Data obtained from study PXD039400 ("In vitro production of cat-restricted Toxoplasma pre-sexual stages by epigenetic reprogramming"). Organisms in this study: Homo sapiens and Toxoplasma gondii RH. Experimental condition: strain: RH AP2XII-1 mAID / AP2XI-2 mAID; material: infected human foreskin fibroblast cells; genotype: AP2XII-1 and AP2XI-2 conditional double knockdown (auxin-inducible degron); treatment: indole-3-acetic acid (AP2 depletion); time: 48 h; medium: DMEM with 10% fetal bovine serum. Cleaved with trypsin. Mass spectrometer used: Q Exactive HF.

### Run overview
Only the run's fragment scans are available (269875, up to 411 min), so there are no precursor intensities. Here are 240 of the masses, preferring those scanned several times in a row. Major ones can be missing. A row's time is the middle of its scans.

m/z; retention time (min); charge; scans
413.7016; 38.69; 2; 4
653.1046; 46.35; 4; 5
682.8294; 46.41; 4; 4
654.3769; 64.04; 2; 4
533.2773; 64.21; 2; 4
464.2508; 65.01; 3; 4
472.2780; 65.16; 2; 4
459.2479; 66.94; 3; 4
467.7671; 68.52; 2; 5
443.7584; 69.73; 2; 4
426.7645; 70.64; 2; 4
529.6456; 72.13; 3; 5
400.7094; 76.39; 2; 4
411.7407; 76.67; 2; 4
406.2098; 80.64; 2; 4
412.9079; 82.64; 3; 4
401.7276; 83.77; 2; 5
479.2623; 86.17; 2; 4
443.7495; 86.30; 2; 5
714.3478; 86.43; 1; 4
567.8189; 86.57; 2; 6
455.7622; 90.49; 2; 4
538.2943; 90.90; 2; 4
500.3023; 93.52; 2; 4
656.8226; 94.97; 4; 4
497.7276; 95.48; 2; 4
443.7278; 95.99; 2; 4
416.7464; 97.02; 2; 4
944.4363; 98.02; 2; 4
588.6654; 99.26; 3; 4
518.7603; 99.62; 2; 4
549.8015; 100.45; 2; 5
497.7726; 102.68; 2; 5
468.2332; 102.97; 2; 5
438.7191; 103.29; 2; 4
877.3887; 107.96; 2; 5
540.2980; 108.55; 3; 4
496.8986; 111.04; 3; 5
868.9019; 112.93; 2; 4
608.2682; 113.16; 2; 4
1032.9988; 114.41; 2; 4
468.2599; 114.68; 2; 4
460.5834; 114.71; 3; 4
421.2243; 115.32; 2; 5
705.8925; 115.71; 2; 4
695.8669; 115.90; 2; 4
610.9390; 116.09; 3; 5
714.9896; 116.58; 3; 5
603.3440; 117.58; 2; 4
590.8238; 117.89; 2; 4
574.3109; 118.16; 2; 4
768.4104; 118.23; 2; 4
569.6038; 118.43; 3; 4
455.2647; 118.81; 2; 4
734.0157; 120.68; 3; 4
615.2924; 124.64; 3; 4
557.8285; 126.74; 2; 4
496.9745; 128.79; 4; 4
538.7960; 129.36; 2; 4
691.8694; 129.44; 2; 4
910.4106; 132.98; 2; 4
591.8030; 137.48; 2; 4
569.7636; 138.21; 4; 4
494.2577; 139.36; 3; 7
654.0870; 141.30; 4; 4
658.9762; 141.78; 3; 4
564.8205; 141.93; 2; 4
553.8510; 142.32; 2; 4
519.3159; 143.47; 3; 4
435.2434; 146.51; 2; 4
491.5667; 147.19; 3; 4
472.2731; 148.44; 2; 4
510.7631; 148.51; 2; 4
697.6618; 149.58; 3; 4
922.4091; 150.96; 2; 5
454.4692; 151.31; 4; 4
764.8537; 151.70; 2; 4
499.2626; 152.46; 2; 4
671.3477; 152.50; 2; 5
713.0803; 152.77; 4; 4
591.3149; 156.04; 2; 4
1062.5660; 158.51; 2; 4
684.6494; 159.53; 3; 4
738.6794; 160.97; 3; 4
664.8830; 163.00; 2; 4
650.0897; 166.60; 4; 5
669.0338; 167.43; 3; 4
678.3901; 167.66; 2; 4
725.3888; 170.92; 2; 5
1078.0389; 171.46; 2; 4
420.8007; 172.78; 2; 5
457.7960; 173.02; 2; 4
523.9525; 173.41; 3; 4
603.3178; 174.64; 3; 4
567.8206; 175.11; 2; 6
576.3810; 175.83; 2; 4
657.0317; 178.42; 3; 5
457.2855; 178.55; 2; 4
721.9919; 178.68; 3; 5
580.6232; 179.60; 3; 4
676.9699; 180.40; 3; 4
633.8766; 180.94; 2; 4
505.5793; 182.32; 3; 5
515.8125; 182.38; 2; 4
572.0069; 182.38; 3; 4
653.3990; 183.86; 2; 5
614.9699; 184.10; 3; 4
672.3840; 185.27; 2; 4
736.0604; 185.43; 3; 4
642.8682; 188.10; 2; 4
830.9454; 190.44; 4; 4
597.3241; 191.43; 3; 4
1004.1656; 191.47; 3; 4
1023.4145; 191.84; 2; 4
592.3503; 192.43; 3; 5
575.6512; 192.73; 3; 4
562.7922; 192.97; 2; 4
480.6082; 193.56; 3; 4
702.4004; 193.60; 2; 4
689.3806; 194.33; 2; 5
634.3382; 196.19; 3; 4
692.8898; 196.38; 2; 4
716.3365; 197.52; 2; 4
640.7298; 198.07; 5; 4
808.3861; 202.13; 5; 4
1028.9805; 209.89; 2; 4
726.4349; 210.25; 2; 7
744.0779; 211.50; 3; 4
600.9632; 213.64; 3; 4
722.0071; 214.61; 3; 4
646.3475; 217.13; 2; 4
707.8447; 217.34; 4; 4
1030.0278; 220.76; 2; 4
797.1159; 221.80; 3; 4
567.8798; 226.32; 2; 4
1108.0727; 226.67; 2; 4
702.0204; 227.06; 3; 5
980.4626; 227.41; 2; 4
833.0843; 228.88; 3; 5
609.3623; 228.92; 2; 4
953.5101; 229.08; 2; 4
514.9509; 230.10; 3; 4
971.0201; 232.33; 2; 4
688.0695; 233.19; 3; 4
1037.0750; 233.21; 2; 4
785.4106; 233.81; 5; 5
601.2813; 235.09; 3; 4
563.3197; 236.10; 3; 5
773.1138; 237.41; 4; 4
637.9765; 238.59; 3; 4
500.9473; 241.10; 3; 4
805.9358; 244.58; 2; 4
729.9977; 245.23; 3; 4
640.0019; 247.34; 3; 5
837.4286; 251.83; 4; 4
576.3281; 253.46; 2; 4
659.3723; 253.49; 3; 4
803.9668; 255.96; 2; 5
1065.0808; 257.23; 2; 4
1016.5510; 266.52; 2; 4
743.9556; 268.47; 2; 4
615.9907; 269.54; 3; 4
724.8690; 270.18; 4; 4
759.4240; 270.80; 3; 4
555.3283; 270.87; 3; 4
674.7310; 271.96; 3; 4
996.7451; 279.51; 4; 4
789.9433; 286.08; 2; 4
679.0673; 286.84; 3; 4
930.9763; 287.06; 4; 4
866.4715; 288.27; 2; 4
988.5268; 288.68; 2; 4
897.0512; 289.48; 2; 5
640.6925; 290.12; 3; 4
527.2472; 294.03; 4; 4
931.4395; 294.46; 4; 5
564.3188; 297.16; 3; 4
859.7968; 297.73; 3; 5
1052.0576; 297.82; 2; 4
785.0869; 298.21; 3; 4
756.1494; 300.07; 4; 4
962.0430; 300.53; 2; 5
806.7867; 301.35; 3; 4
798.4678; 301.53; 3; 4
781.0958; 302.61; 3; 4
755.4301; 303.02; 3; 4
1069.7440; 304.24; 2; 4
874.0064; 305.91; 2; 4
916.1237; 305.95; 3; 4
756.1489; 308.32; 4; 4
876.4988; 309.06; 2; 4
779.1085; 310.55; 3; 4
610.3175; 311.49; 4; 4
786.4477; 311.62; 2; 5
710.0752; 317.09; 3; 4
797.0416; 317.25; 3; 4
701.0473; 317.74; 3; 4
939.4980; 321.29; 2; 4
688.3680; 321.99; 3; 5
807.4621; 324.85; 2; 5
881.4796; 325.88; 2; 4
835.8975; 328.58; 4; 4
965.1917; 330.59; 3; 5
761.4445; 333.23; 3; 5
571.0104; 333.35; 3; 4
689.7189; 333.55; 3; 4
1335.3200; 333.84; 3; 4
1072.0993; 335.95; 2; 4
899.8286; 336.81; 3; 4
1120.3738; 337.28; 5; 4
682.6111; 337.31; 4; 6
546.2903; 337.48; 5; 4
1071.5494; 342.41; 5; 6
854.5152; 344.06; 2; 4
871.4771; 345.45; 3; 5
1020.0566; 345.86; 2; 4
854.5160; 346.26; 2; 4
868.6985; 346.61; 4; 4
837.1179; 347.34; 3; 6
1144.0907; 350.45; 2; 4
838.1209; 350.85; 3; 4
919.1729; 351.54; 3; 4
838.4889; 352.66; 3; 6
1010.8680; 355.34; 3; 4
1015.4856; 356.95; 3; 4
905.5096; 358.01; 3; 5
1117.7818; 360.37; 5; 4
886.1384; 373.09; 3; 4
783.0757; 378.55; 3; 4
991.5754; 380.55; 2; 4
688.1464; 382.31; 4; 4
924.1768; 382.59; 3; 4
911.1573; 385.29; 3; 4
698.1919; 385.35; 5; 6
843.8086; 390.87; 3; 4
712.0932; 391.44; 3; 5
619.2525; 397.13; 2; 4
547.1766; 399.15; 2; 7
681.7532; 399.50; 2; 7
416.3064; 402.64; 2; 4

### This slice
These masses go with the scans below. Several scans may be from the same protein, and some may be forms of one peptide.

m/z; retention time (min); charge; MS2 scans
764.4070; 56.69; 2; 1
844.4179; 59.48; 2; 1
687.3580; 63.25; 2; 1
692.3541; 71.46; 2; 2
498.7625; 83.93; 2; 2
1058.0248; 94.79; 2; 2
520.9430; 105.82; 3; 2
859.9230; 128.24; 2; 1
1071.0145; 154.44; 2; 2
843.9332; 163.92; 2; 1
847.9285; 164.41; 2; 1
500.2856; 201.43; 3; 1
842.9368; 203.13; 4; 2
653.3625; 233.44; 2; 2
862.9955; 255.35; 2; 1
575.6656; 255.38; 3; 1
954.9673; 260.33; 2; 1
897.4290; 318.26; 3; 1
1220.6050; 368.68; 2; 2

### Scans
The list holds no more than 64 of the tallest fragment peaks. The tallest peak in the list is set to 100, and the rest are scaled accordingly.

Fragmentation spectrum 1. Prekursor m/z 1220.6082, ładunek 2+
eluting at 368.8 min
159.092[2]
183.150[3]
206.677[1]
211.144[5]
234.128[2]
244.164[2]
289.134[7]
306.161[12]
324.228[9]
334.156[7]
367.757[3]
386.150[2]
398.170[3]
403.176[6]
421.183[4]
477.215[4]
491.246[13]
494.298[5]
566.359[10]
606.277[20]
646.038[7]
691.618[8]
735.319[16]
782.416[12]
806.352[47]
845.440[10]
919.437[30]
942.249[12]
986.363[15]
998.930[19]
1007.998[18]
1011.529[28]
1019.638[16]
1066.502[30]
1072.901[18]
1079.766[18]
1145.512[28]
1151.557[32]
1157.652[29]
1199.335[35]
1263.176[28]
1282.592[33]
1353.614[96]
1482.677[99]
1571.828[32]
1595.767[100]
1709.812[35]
Annotated peaks: y4 491.246, y5 606.277, y6 735.319, y7 806.352, y8 919.437, y9 1066.502, y11 1282.592, y12 1353.614, y13 1482.677, y14 1595.767, b2 334.156, b3 421.183, b7 845.440, b3-H2O 403.176, a2 306.161, PL-CO internal 183.150, PL internal 211.144, PLL internal 324.228, PLLLE internal 566.359, Imm-W 159.092
Putative peptide: WFSTPLLLEASEFLAEDSQEK
ID confidence: firm

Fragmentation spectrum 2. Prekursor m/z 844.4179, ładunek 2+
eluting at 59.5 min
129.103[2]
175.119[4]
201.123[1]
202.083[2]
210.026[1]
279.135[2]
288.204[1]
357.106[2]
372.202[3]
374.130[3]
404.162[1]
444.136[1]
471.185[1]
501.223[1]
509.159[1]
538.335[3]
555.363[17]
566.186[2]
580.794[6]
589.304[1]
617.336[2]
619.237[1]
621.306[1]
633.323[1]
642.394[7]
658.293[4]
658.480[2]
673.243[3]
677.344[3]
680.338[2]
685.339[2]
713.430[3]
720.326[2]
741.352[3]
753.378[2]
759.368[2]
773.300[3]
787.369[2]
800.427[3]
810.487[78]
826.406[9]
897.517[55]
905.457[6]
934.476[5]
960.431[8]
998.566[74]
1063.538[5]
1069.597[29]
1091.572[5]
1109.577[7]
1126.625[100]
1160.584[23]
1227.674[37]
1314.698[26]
Annotated peaks: y1 175.119, y2 288.204, y5 555.363, y6 642.394, y7 713.430, y8 810.487, y9 897.517, y10 998.566, y11 1069.597, y12 1126.625, y13 1227.674, y14 1314.698, b2 202.083, b4 374.130, b7 619.237, y5-NH3 538.335, b4-NH3 357.106, b5-NH3 444.136, b8-NH3 673.243
Putative peptide: NSGDSTGATSPASPGLLR
ID confidence: firm

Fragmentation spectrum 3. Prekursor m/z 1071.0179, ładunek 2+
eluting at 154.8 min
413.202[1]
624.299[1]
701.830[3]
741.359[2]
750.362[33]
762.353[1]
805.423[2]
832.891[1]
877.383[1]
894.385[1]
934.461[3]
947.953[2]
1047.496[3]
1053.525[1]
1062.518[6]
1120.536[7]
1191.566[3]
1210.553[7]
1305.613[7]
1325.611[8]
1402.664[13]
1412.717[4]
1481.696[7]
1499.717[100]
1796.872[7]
Annotated peaks: y7 805.423, y8 934.461, y10 1120.536, y11 1191.566, y12 1305.613, y13 1402.664, y13++ 701.830, y14 1499.717, y14++ 750.362, y17 1796.872, y14-H2O 1481.696, y14-H2O++ 741.359, b7-H2O 624.299
Putative peptide: DASAPSLPPNAGEETLAMVDR
ID confidence: good

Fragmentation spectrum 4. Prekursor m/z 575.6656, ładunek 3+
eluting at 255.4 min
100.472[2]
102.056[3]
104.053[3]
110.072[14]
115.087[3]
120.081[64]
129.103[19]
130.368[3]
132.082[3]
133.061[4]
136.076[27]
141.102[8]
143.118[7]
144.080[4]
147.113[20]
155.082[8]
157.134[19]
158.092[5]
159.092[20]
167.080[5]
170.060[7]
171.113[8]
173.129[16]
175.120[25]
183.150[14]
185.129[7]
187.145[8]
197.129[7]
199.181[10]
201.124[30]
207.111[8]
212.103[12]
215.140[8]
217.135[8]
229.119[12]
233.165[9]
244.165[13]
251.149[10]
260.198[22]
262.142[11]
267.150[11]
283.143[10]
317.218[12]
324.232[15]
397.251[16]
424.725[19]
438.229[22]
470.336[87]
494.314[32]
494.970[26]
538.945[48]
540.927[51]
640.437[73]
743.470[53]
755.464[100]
Annotated peaks: y1 147.113, y2 260.198, y3++ 187.145, y4 470.336, y6 640.437, y7 755.464, b2 185.129, y1-H2O 129.103, a2 157.134, LPI internal 324.232
Putative peptide: AIASALGSDLADGLPILK
ID confidence: good

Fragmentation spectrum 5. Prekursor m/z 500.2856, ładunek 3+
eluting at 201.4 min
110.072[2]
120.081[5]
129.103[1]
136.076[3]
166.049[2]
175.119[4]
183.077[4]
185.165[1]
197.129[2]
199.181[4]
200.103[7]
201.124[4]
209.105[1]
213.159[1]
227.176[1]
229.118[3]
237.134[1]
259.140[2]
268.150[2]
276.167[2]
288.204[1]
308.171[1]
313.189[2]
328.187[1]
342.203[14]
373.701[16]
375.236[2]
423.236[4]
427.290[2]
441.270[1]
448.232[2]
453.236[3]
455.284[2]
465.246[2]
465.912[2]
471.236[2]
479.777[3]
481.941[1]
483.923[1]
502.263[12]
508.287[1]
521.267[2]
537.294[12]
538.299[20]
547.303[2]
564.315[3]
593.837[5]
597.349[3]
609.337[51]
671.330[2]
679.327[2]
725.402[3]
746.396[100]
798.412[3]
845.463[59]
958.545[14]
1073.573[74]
Annotated peaks: y1 175.119, y2 276.167, y3 375.236, y4 538.299, y5 609.337, y6 746.396, y6++ 373.701, y7 845.463, y7++ 423.236, y8 958.545, y8++ 479.777, y9 1073.573, y9++ 537.294, y10++ 593.837, b2 200.103, b3 313.189, y2-NH3 259.140, y4-NH3 521.267, b2-NH3 183.077, IV-CO internal 185.165, LI-CO internal 199.181, VT internal 201.124, HA internal 209.105, IV internal 213.159, LI internal 227.176, ID internal 229.118, VH internal 237.134, VHA internal 308.171, DIV internal 328.187, LID internal 342.203, IDIV internal 441.270, LIDI internal 455.284, DIVH internal 465.246, VHAY internal 471.236, Imm-H 110.072, Imm-Y 136.076
Putative peptide: AQLIDIVHAYVTR
ID confidence: firm

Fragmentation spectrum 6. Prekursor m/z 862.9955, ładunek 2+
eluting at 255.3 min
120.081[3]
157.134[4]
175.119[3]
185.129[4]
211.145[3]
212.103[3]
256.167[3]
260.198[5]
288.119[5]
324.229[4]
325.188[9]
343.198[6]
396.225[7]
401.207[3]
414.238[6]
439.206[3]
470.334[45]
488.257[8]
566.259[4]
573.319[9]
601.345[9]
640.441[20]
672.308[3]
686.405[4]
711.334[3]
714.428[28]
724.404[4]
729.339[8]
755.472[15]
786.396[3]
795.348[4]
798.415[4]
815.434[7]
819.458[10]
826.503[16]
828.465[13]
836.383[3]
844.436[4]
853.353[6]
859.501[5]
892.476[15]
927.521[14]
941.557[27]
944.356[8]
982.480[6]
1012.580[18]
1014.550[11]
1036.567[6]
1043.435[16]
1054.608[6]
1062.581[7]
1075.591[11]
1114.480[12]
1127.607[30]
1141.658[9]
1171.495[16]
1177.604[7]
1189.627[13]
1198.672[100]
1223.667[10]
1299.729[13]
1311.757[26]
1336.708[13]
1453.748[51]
Same neutral mass as scan 4, in a different charge state and at about the same time. The peaks in common include that scan's b2, y2, y4, y6 and y7.
Annotated peaks: y2 260.198, y4 470.334, y6 640.441, y7 755.472, y8 826.503, y11 1141.658, y12 1198.672, y13 1311.757, b2 185.129, b3 256.167, b4 343.198, b5 414.238, b9 786.396, b4-H2O 325.188, b5-H2O 396.225, a2 157.134, LPI internal 324.229
Putative peptide: AIASALGSDLADGLPILK
ID confidence: firm
Likely co-fragmented peptide: VDDHVM[Oxidation]C[Carbamidomethyl]AVAGLTADANILINQAR, 3+, precursor 861.76. Ions: y1 175.119, y4 488.257, b5 566.259, y5 601.345, y6 714.428, y8 941.557, b9 1043.435, b11 1171.495

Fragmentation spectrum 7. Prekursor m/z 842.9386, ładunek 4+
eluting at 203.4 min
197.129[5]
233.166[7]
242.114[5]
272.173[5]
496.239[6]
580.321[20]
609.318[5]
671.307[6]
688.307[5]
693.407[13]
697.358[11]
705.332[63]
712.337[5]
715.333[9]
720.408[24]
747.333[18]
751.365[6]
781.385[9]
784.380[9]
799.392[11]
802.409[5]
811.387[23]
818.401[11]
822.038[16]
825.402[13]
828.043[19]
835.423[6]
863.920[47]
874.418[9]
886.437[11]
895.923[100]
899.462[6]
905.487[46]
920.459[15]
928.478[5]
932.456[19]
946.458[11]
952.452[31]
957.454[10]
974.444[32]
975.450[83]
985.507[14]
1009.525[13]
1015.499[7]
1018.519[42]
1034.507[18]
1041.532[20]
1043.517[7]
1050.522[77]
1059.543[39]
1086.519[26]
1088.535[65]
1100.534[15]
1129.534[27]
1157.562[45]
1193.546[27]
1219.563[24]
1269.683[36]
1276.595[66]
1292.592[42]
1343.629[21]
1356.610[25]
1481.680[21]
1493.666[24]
Annotated peaks: y5 705.332, y6 818.401, y8 932.456, y10 1193.546, y11 1356.610, y12 1493.666, y12++ 747.333, y15++ 895.923, y16++ 952.452, y18++ 1050.522, y23+++ 899.462, b8 802.409, b10 1059.543, b12 1269.683, y5-NH3 688.307, y9-CH4SO 1015.499, y10-CH4SO 1129.534, y12-CH4SO++ 715.333, y15-CH4SO++ 863.920, y16-CH4SO++ 920.459, y18-CH4SO++ 1018.519, b10-H2O 1041.532, a2 233.166, PTVHYN internal 712.337
Putative peptide: IFAGVNAEKEPIPVLPTVHYNM[Oxidation]GGIPTNW[Dioxidation]R
ID confidence: speculative

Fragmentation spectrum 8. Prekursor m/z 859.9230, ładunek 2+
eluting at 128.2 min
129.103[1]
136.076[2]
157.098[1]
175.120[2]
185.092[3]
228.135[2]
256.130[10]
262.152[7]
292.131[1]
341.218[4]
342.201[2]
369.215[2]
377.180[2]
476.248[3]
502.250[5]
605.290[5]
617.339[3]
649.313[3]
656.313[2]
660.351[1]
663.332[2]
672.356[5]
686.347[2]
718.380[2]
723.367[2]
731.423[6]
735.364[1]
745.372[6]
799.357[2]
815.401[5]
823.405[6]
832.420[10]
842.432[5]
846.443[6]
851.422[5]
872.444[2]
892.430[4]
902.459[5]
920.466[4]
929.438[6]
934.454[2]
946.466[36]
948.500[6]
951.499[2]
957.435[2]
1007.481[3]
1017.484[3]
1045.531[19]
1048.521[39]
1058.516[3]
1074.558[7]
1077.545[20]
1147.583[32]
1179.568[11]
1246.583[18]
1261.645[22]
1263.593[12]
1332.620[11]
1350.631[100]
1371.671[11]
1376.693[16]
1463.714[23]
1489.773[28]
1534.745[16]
Annotated peaks: y1 175.120, y2 262.152, y3 377.180, y4 476.248, y5 605.290, y6 718.380, y7 832.420, y8 946.466, y9 1045.531, y10 1263.593, y11 1350.631, y12 1463.714, y13 1534.745, b2 185.092, b3 256.130, b4 369.215, y8-NH3 929.438, y10-NH3 1246.583, y11-H2O 1332.620, a2 157.098, a3 228.135, a4 341.218, LEV internal 342.201
Putative peptide: SPAISW[Dioxidation]VNNLEVDSR
ID confidence: good

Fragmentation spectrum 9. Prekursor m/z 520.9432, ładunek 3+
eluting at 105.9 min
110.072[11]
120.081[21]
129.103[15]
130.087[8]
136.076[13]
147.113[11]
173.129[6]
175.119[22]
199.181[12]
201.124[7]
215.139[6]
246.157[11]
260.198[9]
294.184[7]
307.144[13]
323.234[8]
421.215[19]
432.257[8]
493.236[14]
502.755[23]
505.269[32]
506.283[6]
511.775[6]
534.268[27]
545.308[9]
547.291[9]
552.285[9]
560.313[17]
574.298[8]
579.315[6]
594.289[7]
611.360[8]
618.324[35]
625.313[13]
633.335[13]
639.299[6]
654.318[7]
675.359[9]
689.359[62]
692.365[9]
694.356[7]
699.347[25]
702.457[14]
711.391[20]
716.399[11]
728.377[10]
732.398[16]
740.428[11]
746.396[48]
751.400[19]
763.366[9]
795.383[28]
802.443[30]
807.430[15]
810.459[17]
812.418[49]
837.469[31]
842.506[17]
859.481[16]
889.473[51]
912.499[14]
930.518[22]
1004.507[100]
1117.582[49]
Annotated peaks: y1 175.119, y3 432.257, y4 547.291, y5 618.324, y6 689.359, y7 802.443, y8 889.473, y9 1004.507, y9++ 502.755, y10 1117.582, b6-H2O 654.318, a2 199.181
Putative peptide: LLGC[Carbamidomethyl]LDSLAADEKR
ID confidence: firm

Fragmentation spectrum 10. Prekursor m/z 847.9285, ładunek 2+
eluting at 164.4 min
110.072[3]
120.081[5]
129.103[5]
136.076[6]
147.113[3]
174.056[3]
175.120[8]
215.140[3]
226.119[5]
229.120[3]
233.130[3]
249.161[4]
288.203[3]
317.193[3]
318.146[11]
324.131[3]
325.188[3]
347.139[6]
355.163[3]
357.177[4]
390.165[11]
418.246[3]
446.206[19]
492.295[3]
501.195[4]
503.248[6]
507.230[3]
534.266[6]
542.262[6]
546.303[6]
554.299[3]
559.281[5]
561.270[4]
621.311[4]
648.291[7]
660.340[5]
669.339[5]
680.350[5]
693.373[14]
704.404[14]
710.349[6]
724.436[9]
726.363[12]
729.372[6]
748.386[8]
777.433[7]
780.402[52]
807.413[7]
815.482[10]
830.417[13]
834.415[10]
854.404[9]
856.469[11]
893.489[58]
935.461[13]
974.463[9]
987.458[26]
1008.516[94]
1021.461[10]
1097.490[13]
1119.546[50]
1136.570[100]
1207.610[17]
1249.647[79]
Annotated peaks: y1 175.120, y3 317.193, y4 418.246, y5 546.303, y6 693.373, y7 780.402, y8 893.489, y9 1008.516, y10 1136.570, y11 1249.647, b2 318.146, b3 446.206, b4 559.281, y10-NH3 1119.546, y12-H2O++ 680.350, b4-NH3 542.262, b5-H2O 669.339, DL internal 229.120, W[Dioxidation]Q internal 347.139, LQD internal 357.177, Imm-F 120.081
Putative peptide: VW[Dioxidation]QLQDLSFQTAAR
ID confidence: good

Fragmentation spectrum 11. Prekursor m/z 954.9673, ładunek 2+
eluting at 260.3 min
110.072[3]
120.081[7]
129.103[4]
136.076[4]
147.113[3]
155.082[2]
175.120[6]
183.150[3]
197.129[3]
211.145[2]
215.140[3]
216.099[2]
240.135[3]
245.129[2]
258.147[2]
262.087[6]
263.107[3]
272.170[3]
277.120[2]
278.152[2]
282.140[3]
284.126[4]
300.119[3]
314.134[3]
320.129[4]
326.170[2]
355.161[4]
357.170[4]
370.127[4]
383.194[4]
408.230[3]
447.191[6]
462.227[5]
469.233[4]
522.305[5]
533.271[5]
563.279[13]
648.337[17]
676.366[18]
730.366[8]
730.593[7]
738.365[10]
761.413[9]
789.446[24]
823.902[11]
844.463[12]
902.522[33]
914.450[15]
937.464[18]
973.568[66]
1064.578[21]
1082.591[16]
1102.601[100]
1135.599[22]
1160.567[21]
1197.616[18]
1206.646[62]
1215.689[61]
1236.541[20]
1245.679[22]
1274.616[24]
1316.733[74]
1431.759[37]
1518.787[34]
Annotated peaks: y1 175.120, y4 462.227, y5 563.279, y6 676.366, y7 789.446, y8 902.522, y9 973.568, y10 1102.601, y11 1215.689, y12 1316.733, y13 1431.759, y14 1518.787, b2 262.087, TL-H2O internal 197.129, TL internal 215.140
Putative peptide: TC[Carbamidomethyl]ESDTLEALLLTASER
ID confidence: firm

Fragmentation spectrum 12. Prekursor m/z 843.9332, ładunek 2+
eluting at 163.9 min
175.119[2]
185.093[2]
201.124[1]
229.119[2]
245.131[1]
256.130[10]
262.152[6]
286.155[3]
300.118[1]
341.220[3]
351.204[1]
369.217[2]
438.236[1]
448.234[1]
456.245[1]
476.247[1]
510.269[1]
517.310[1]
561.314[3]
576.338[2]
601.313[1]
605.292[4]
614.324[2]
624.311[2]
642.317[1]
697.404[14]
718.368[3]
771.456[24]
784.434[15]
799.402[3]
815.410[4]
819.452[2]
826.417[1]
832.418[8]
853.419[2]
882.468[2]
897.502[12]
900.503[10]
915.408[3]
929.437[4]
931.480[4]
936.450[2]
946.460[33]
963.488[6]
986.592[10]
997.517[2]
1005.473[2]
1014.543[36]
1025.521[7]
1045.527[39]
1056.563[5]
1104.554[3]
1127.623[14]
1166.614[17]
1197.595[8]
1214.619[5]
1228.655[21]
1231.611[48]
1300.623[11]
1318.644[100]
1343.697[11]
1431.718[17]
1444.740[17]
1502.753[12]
Compared with scan 8, this peptide measures about 31.98 Da lighter. The peaks in common include scan 8's y1, y2, y4, y5, y6, y7, y8 and y9. Shifted by that mass: scan 8's y10 to 1231.611, y11 to 1318.644, y12 to 1431.718, y13 to 1502.753.
Annotated peaks: y1 175.119, y2 262.152, y4 476.247, y5 605.292, y6 718.368, y7 832.418, y8 946.460, y9 1045.527, y10 1231.611, y11 1318.644, y12 1431.718, y13 1502.753, b2 185.093, b3 256.130, b4 369.217, b5 456.245, b6 642.317, y8-NH3 929.437, y11-H2O 1300.623, b4-H2O 351.204, b5-H2O 438.236, b6-H2O 624.311, a4 341.220, IS internal 201.124, EV internal 229.119, WV internal 286.155
Putative peptide: SPAISWVNNLEVDSR
ID confidence: good

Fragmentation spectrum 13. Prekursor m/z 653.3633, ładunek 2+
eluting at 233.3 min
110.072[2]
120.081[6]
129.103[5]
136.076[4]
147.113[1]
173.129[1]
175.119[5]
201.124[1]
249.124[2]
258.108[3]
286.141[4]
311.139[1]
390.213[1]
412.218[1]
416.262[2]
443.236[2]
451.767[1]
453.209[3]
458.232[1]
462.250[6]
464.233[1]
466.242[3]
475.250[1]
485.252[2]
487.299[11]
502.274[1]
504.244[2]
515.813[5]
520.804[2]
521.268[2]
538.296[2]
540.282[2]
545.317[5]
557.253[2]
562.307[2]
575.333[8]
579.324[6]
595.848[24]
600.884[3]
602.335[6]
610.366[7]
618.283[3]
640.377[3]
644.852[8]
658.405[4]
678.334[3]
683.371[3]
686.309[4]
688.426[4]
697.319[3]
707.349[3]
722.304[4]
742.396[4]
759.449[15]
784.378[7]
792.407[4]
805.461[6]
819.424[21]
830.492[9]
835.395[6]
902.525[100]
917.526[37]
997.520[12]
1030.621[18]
Annotated peaks: y1 175.119, y4 462.250, y5 575.333, y6 688.426, y7 759.449, y8 830.492, y9 917.526, y10 1030.621, y10++ 515.813, b3-H2O 258.108, b5-H2O 458.232, precursor-NH3++ 644.852
Putative peptide: STSLSAAILGMVR
ID confidence: firm

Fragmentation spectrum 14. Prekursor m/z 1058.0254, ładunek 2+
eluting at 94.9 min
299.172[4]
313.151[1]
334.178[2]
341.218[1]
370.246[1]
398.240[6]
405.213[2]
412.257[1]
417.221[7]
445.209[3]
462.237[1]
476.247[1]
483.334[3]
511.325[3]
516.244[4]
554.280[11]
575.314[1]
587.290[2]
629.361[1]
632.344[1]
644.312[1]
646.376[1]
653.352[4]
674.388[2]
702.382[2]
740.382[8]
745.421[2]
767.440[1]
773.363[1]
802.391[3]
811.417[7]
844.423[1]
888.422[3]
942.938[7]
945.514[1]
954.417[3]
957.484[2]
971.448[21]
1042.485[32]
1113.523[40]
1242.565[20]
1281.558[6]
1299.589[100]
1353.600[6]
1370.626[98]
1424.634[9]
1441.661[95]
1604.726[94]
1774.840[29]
Annotated peaks: y4 417.221, y5 554.280, y6 653.352, y7 740.382, y8 811.417, y9 971.448, y10 1042.485, y11 1113.523, y12 1242.565, y13 1299.589, y14 1370.626, y15 1441.661, y16 1604.726, y18 1774.840, b3 341.218, b4 398.240, b5 511.325, b6 674.388, b7 745.421, y9-NH3 954.417, y14-NH3 1353.600, y15-NH3 1424.634, y19-H2O++ 942.938, a4 370.246, QGL internal 299.172, GLY internal 334.178, GLYA internal 405.213, QGLY internal 462.237
Putative peptide: IVQGLYAAGEAAC[Carbamidomethyl]ASVHGANR
ID confidence: firm

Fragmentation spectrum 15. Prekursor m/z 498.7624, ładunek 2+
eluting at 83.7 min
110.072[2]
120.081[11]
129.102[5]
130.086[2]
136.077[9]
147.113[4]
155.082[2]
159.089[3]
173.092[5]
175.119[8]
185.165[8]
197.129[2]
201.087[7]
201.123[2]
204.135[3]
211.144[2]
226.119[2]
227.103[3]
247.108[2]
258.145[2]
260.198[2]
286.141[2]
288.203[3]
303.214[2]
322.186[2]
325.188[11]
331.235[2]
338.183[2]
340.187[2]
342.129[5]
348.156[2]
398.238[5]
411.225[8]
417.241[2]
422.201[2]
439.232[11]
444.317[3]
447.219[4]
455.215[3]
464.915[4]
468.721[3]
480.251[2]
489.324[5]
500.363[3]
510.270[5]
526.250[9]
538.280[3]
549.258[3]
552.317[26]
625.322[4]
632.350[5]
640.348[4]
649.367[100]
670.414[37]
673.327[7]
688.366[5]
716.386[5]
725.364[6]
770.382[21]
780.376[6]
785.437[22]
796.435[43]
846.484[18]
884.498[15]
Annotated peaks: y1 175.119, y2 338.183, y3 439.232, y4 552.317, y5 649.367, y5++ 325.188, y6 796.435, b2 201.087, b3 348.156, y3-NH3 422.201, a2 173.092, PL internal 211.144, Imm-F 120.081, Imm-Y 136.077
Putative peptide: AEFPLTYR
ID confidence: firm

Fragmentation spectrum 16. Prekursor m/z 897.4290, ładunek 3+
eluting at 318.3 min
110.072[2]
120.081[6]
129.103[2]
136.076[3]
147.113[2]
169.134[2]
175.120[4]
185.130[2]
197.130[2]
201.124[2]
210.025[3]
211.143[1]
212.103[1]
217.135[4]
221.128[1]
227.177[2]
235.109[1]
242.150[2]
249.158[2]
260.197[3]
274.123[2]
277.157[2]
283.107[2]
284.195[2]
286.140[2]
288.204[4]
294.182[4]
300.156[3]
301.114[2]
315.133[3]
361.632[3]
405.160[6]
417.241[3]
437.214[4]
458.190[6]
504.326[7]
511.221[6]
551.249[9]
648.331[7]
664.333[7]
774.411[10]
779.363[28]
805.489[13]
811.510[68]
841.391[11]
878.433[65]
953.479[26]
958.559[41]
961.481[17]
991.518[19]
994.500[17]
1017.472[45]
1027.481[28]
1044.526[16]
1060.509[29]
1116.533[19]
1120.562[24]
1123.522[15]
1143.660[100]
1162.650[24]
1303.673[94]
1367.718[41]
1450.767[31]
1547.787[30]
Annotated peaks: y1 147.113, y2 294.182, y9 1017.472, y10 1116.533, b5 458.190, b12 1027.481, y1-H2O 129.103, y2-NH3 277.157, y9-CH4SO 953.479, b6-H2O 511.221, Imm-F 120.081
Putative peptide: EGAAEALAAGADIAEFSVGGM[Oxidation]DFSLFK
ID confidence: good

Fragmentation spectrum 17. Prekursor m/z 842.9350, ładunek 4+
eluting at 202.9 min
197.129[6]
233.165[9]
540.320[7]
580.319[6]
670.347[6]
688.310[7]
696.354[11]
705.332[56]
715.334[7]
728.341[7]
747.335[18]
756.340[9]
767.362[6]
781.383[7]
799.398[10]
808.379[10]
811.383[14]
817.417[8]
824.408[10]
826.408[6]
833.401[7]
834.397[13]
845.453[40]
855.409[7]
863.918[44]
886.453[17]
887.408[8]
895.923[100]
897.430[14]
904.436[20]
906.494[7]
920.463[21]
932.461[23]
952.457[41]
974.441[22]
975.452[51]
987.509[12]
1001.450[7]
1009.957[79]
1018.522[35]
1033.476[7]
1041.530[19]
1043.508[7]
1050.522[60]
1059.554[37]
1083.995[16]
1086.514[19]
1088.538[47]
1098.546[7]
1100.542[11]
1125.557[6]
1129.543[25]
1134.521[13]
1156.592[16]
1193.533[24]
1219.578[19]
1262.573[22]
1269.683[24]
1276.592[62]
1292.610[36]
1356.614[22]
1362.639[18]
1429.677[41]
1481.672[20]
Annotated peaks: y5 705.332, y8 932.461, y10 1193.533, y11 1356.614, y12++ 747.335, y15++ 895.923, y16++ 952.457, y18++ 1050.522, b10 1059.554, b11 1156.592, b12 1269.683, y5-NH3 688.310, y10-CH4SO 1129.543, y11-CH4SO 1292.610, y12-CH4SO++ 715.334, y15-CH4SO++ 863.918, y15-NH3++ 887.408, y16-CH4SO++ 920.463, y18-CH4SO++ 1018.522, y19-NH3++ 1098.546, b10-H2O 1041.530, a2 233.165
Putative peptide: IFAGVNAEKEPIPVLPTVHYNM[Oxidation]GGIPTNW[Dioxidation]R
ID confidence: speculative

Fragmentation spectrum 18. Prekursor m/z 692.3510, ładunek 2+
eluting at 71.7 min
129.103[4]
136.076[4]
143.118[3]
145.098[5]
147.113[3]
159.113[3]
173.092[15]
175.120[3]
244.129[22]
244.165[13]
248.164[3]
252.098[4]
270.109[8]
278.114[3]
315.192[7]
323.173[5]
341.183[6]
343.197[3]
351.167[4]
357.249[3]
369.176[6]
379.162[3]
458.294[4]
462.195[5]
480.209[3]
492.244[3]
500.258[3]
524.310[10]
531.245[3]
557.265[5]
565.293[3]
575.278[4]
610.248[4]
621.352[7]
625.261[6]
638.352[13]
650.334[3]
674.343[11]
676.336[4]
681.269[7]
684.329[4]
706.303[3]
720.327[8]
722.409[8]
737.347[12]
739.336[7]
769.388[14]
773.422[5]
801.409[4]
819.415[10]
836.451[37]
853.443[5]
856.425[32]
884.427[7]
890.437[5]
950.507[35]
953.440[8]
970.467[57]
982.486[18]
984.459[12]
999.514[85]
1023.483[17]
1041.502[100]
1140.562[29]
Annotated peaks: y1 147.113, y2 248.164, y4 524.310, y5 638.352, y6 769.388, y7 856.425, y8 970.467, y9 1041.502, y10 1140.562, b2 173.092, b3 244.129, b4 343.197, y1-H2O 129.103, y8-NH3 953.440, y9-H2O 1023.483, a2 145.098, NY internal 278.114, NYLT internal 492.244, Imm-Y 136.076
Putative peptide: TAAVANSMNYLTK
ID confidence: firm

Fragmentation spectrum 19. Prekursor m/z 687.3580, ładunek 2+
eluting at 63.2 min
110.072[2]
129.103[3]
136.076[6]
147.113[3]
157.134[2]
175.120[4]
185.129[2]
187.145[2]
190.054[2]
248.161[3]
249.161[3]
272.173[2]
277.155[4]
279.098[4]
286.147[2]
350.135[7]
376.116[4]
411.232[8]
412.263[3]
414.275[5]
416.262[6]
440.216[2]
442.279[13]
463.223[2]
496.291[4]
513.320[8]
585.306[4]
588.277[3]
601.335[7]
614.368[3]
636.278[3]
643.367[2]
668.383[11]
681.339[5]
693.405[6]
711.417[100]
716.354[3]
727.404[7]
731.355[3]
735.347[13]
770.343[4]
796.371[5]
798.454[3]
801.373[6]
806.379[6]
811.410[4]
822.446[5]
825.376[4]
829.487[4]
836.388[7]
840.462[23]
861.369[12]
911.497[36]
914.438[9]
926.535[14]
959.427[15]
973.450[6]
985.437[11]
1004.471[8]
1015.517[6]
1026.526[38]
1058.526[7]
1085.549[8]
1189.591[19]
Annotated peaks: y1 175.120, y3 416.262, y4 513.320, y5 614.368, y6 711.417, y7 840.462, y8 911.497, y9 1026.526, y10 1189.591, b2 185.129, b4 463.223, y4-NH3 496.291, y6-H2O 693.405, y7-H2O 822.446, a2 157.134, YD internal 279.098, AYD internal 350.135, Imm-Y 136.076
Putative peptide: LAYDAEPTPLQR
ID confidence: firm

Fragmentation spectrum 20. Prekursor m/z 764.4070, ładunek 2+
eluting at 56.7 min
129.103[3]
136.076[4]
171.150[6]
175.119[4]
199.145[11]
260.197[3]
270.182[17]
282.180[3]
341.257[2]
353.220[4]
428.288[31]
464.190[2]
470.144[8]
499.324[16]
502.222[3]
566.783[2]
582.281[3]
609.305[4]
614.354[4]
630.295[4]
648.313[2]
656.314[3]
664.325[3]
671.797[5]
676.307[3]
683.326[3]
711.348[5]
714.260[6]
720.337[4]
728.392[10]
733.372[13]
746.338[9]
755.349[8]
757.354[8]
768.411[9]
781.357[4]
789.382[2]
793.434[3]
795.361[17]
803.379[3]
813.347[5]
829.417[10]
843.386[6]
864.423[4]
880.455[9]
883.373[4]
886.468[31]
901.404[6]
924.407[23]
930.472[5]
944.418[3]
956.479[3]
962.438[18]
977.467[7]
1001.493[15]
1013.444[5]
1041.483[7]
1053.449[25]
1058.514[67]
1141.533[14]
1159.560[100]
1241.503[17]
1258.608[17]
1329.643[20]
Annotated peaks: y2 260.197, y4 428.288, y5 499.324, y6 614.354, y7 728.392, y9 886.468, y10 1001.493, y11 1058.514, y12 1159.560, b2 199.145, b3 270.182, y1-H2O 129.103, y11-NH3 1041.483, a2 171.150, PAL internal 282.180, APAL internal 353.220
Putative peptide: VVAVTGDGTNDAPALK
ID confidence: firm

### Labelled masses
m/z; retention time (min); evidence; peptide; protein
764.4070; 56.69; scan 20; VVAVTGDGTNDAPALK; P-type Cu(+) transporter (A0A7J6JYA0)
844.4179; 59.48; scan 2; NSGDSTGATSPASPGLLR; P-type Cu(+) transporter (A0A7J6JYA0)
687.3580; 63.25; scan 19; LAYDAEPTPLQR; P-type Cu(+) transporter (A0A7J6JYA0)
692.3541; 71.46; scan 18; TAAVANSMNYLTK; UGGT1
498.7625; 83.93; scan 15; AEFPLTYR; Succinate dehydrogenase [ubiquinone] flavoprotein subunit, mitochondrial (B9PZU5)
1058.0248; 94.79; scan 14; IVQGLYAAGEAAC[Carbamidomethyl]ASVHGANR; Succinate dehydrogenase [ubiquinone] flavoprotein subunit, mitochondrial (B9PZU5)
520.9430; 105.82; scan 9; LLGC[Carbamidomethyl]LDSLAADEKR; P-type Cu(+) transporter (A0A7J6JYA0)
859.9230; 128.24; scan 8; SPAISW[Dioxidation]VNNLEVDSR; UGGT1
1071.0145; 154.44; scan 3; DASAPSLPPNAGEETLAMVDR; Succinate dehydrogenase [ubiquinone] flavoprotein subunit, mitochondrial (B9PZU5)
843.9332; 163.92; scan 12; SPAISWVNNLEVDSR; UGGT1
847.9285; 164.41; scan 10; VW[Dioxidation]QLQDLSFQTAAR; UGGT1
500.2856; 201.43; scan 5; AQLIDIVHAYVTR; P-type Cu(+) transporter (A0A7J6JYA0)
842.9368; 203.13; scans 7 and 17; IFAGVNAEKEPIPVLPTVHYNM[Oxidation]GGIPTNW[Dioxidation]R (only a guess); Succinate dehydrogenase [ubiquinone] flavoprotein subunit, mitochondrial (B9PZU5), if the peptide is right
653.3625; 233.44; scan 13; STSLSAAILGMVR; P-type Cu(+) transporter (A0A7J6JYA0)
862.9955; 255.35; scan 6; AIASALGSDLADGLPILK; P-type Cu(+) transporter (A0A7J6JYA0)
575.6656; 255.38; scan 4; AIASALGSDLADGLPILK; P-type Cu(+) transporter (A0A7J6JYA0)
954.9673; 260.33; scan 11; TC[Carbamidomethyl]ESDTLEALLLTASER; UGGT1
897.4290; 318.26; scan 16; EGAAEALAAGADIAEFSVGGM[Oxidation]DFSLFK; UGGT1
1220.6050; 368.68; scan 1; WFSTPLLLEASEFLAEDSQEK; UGGT1

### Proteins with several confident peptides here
- Scans 1, 8, 10, 11, 12, 16 and 18: 6 peptides of UDP-glucose:glycoprotein glucosyltransferase 1 (UGGT1, Q9NYU2, Homo sapiens). These scans cover residues 55-75, 158-174, 320-333, 455-469, 732-744 and 836-862 of its 1555 residues.
- Scans 2, 4, 5, 6, 9, 13, 19 and 20: 7 peptides of P-type Cu(+) transporter (TGRH88_051340, A0A7J6JYA0, Toxoplasma gondii). These scans cover residues 321-334, 394-406, 423-440, 818-829, 1137-1154, 1377-1392 and 1632-1644 of its 1822 residues.
- Scans 3, 14 and 15: 3 peptides of Succinate dehydrogenase [ubiquinone] flavoprotein subunit, mitochondrial (BN1205_030210, B9PZU5, Toxoplasma gondii). These scans cover residues 451-471, 498-518 and 641-648 of its 669 residues. Scans 7 and 17 may belong here too.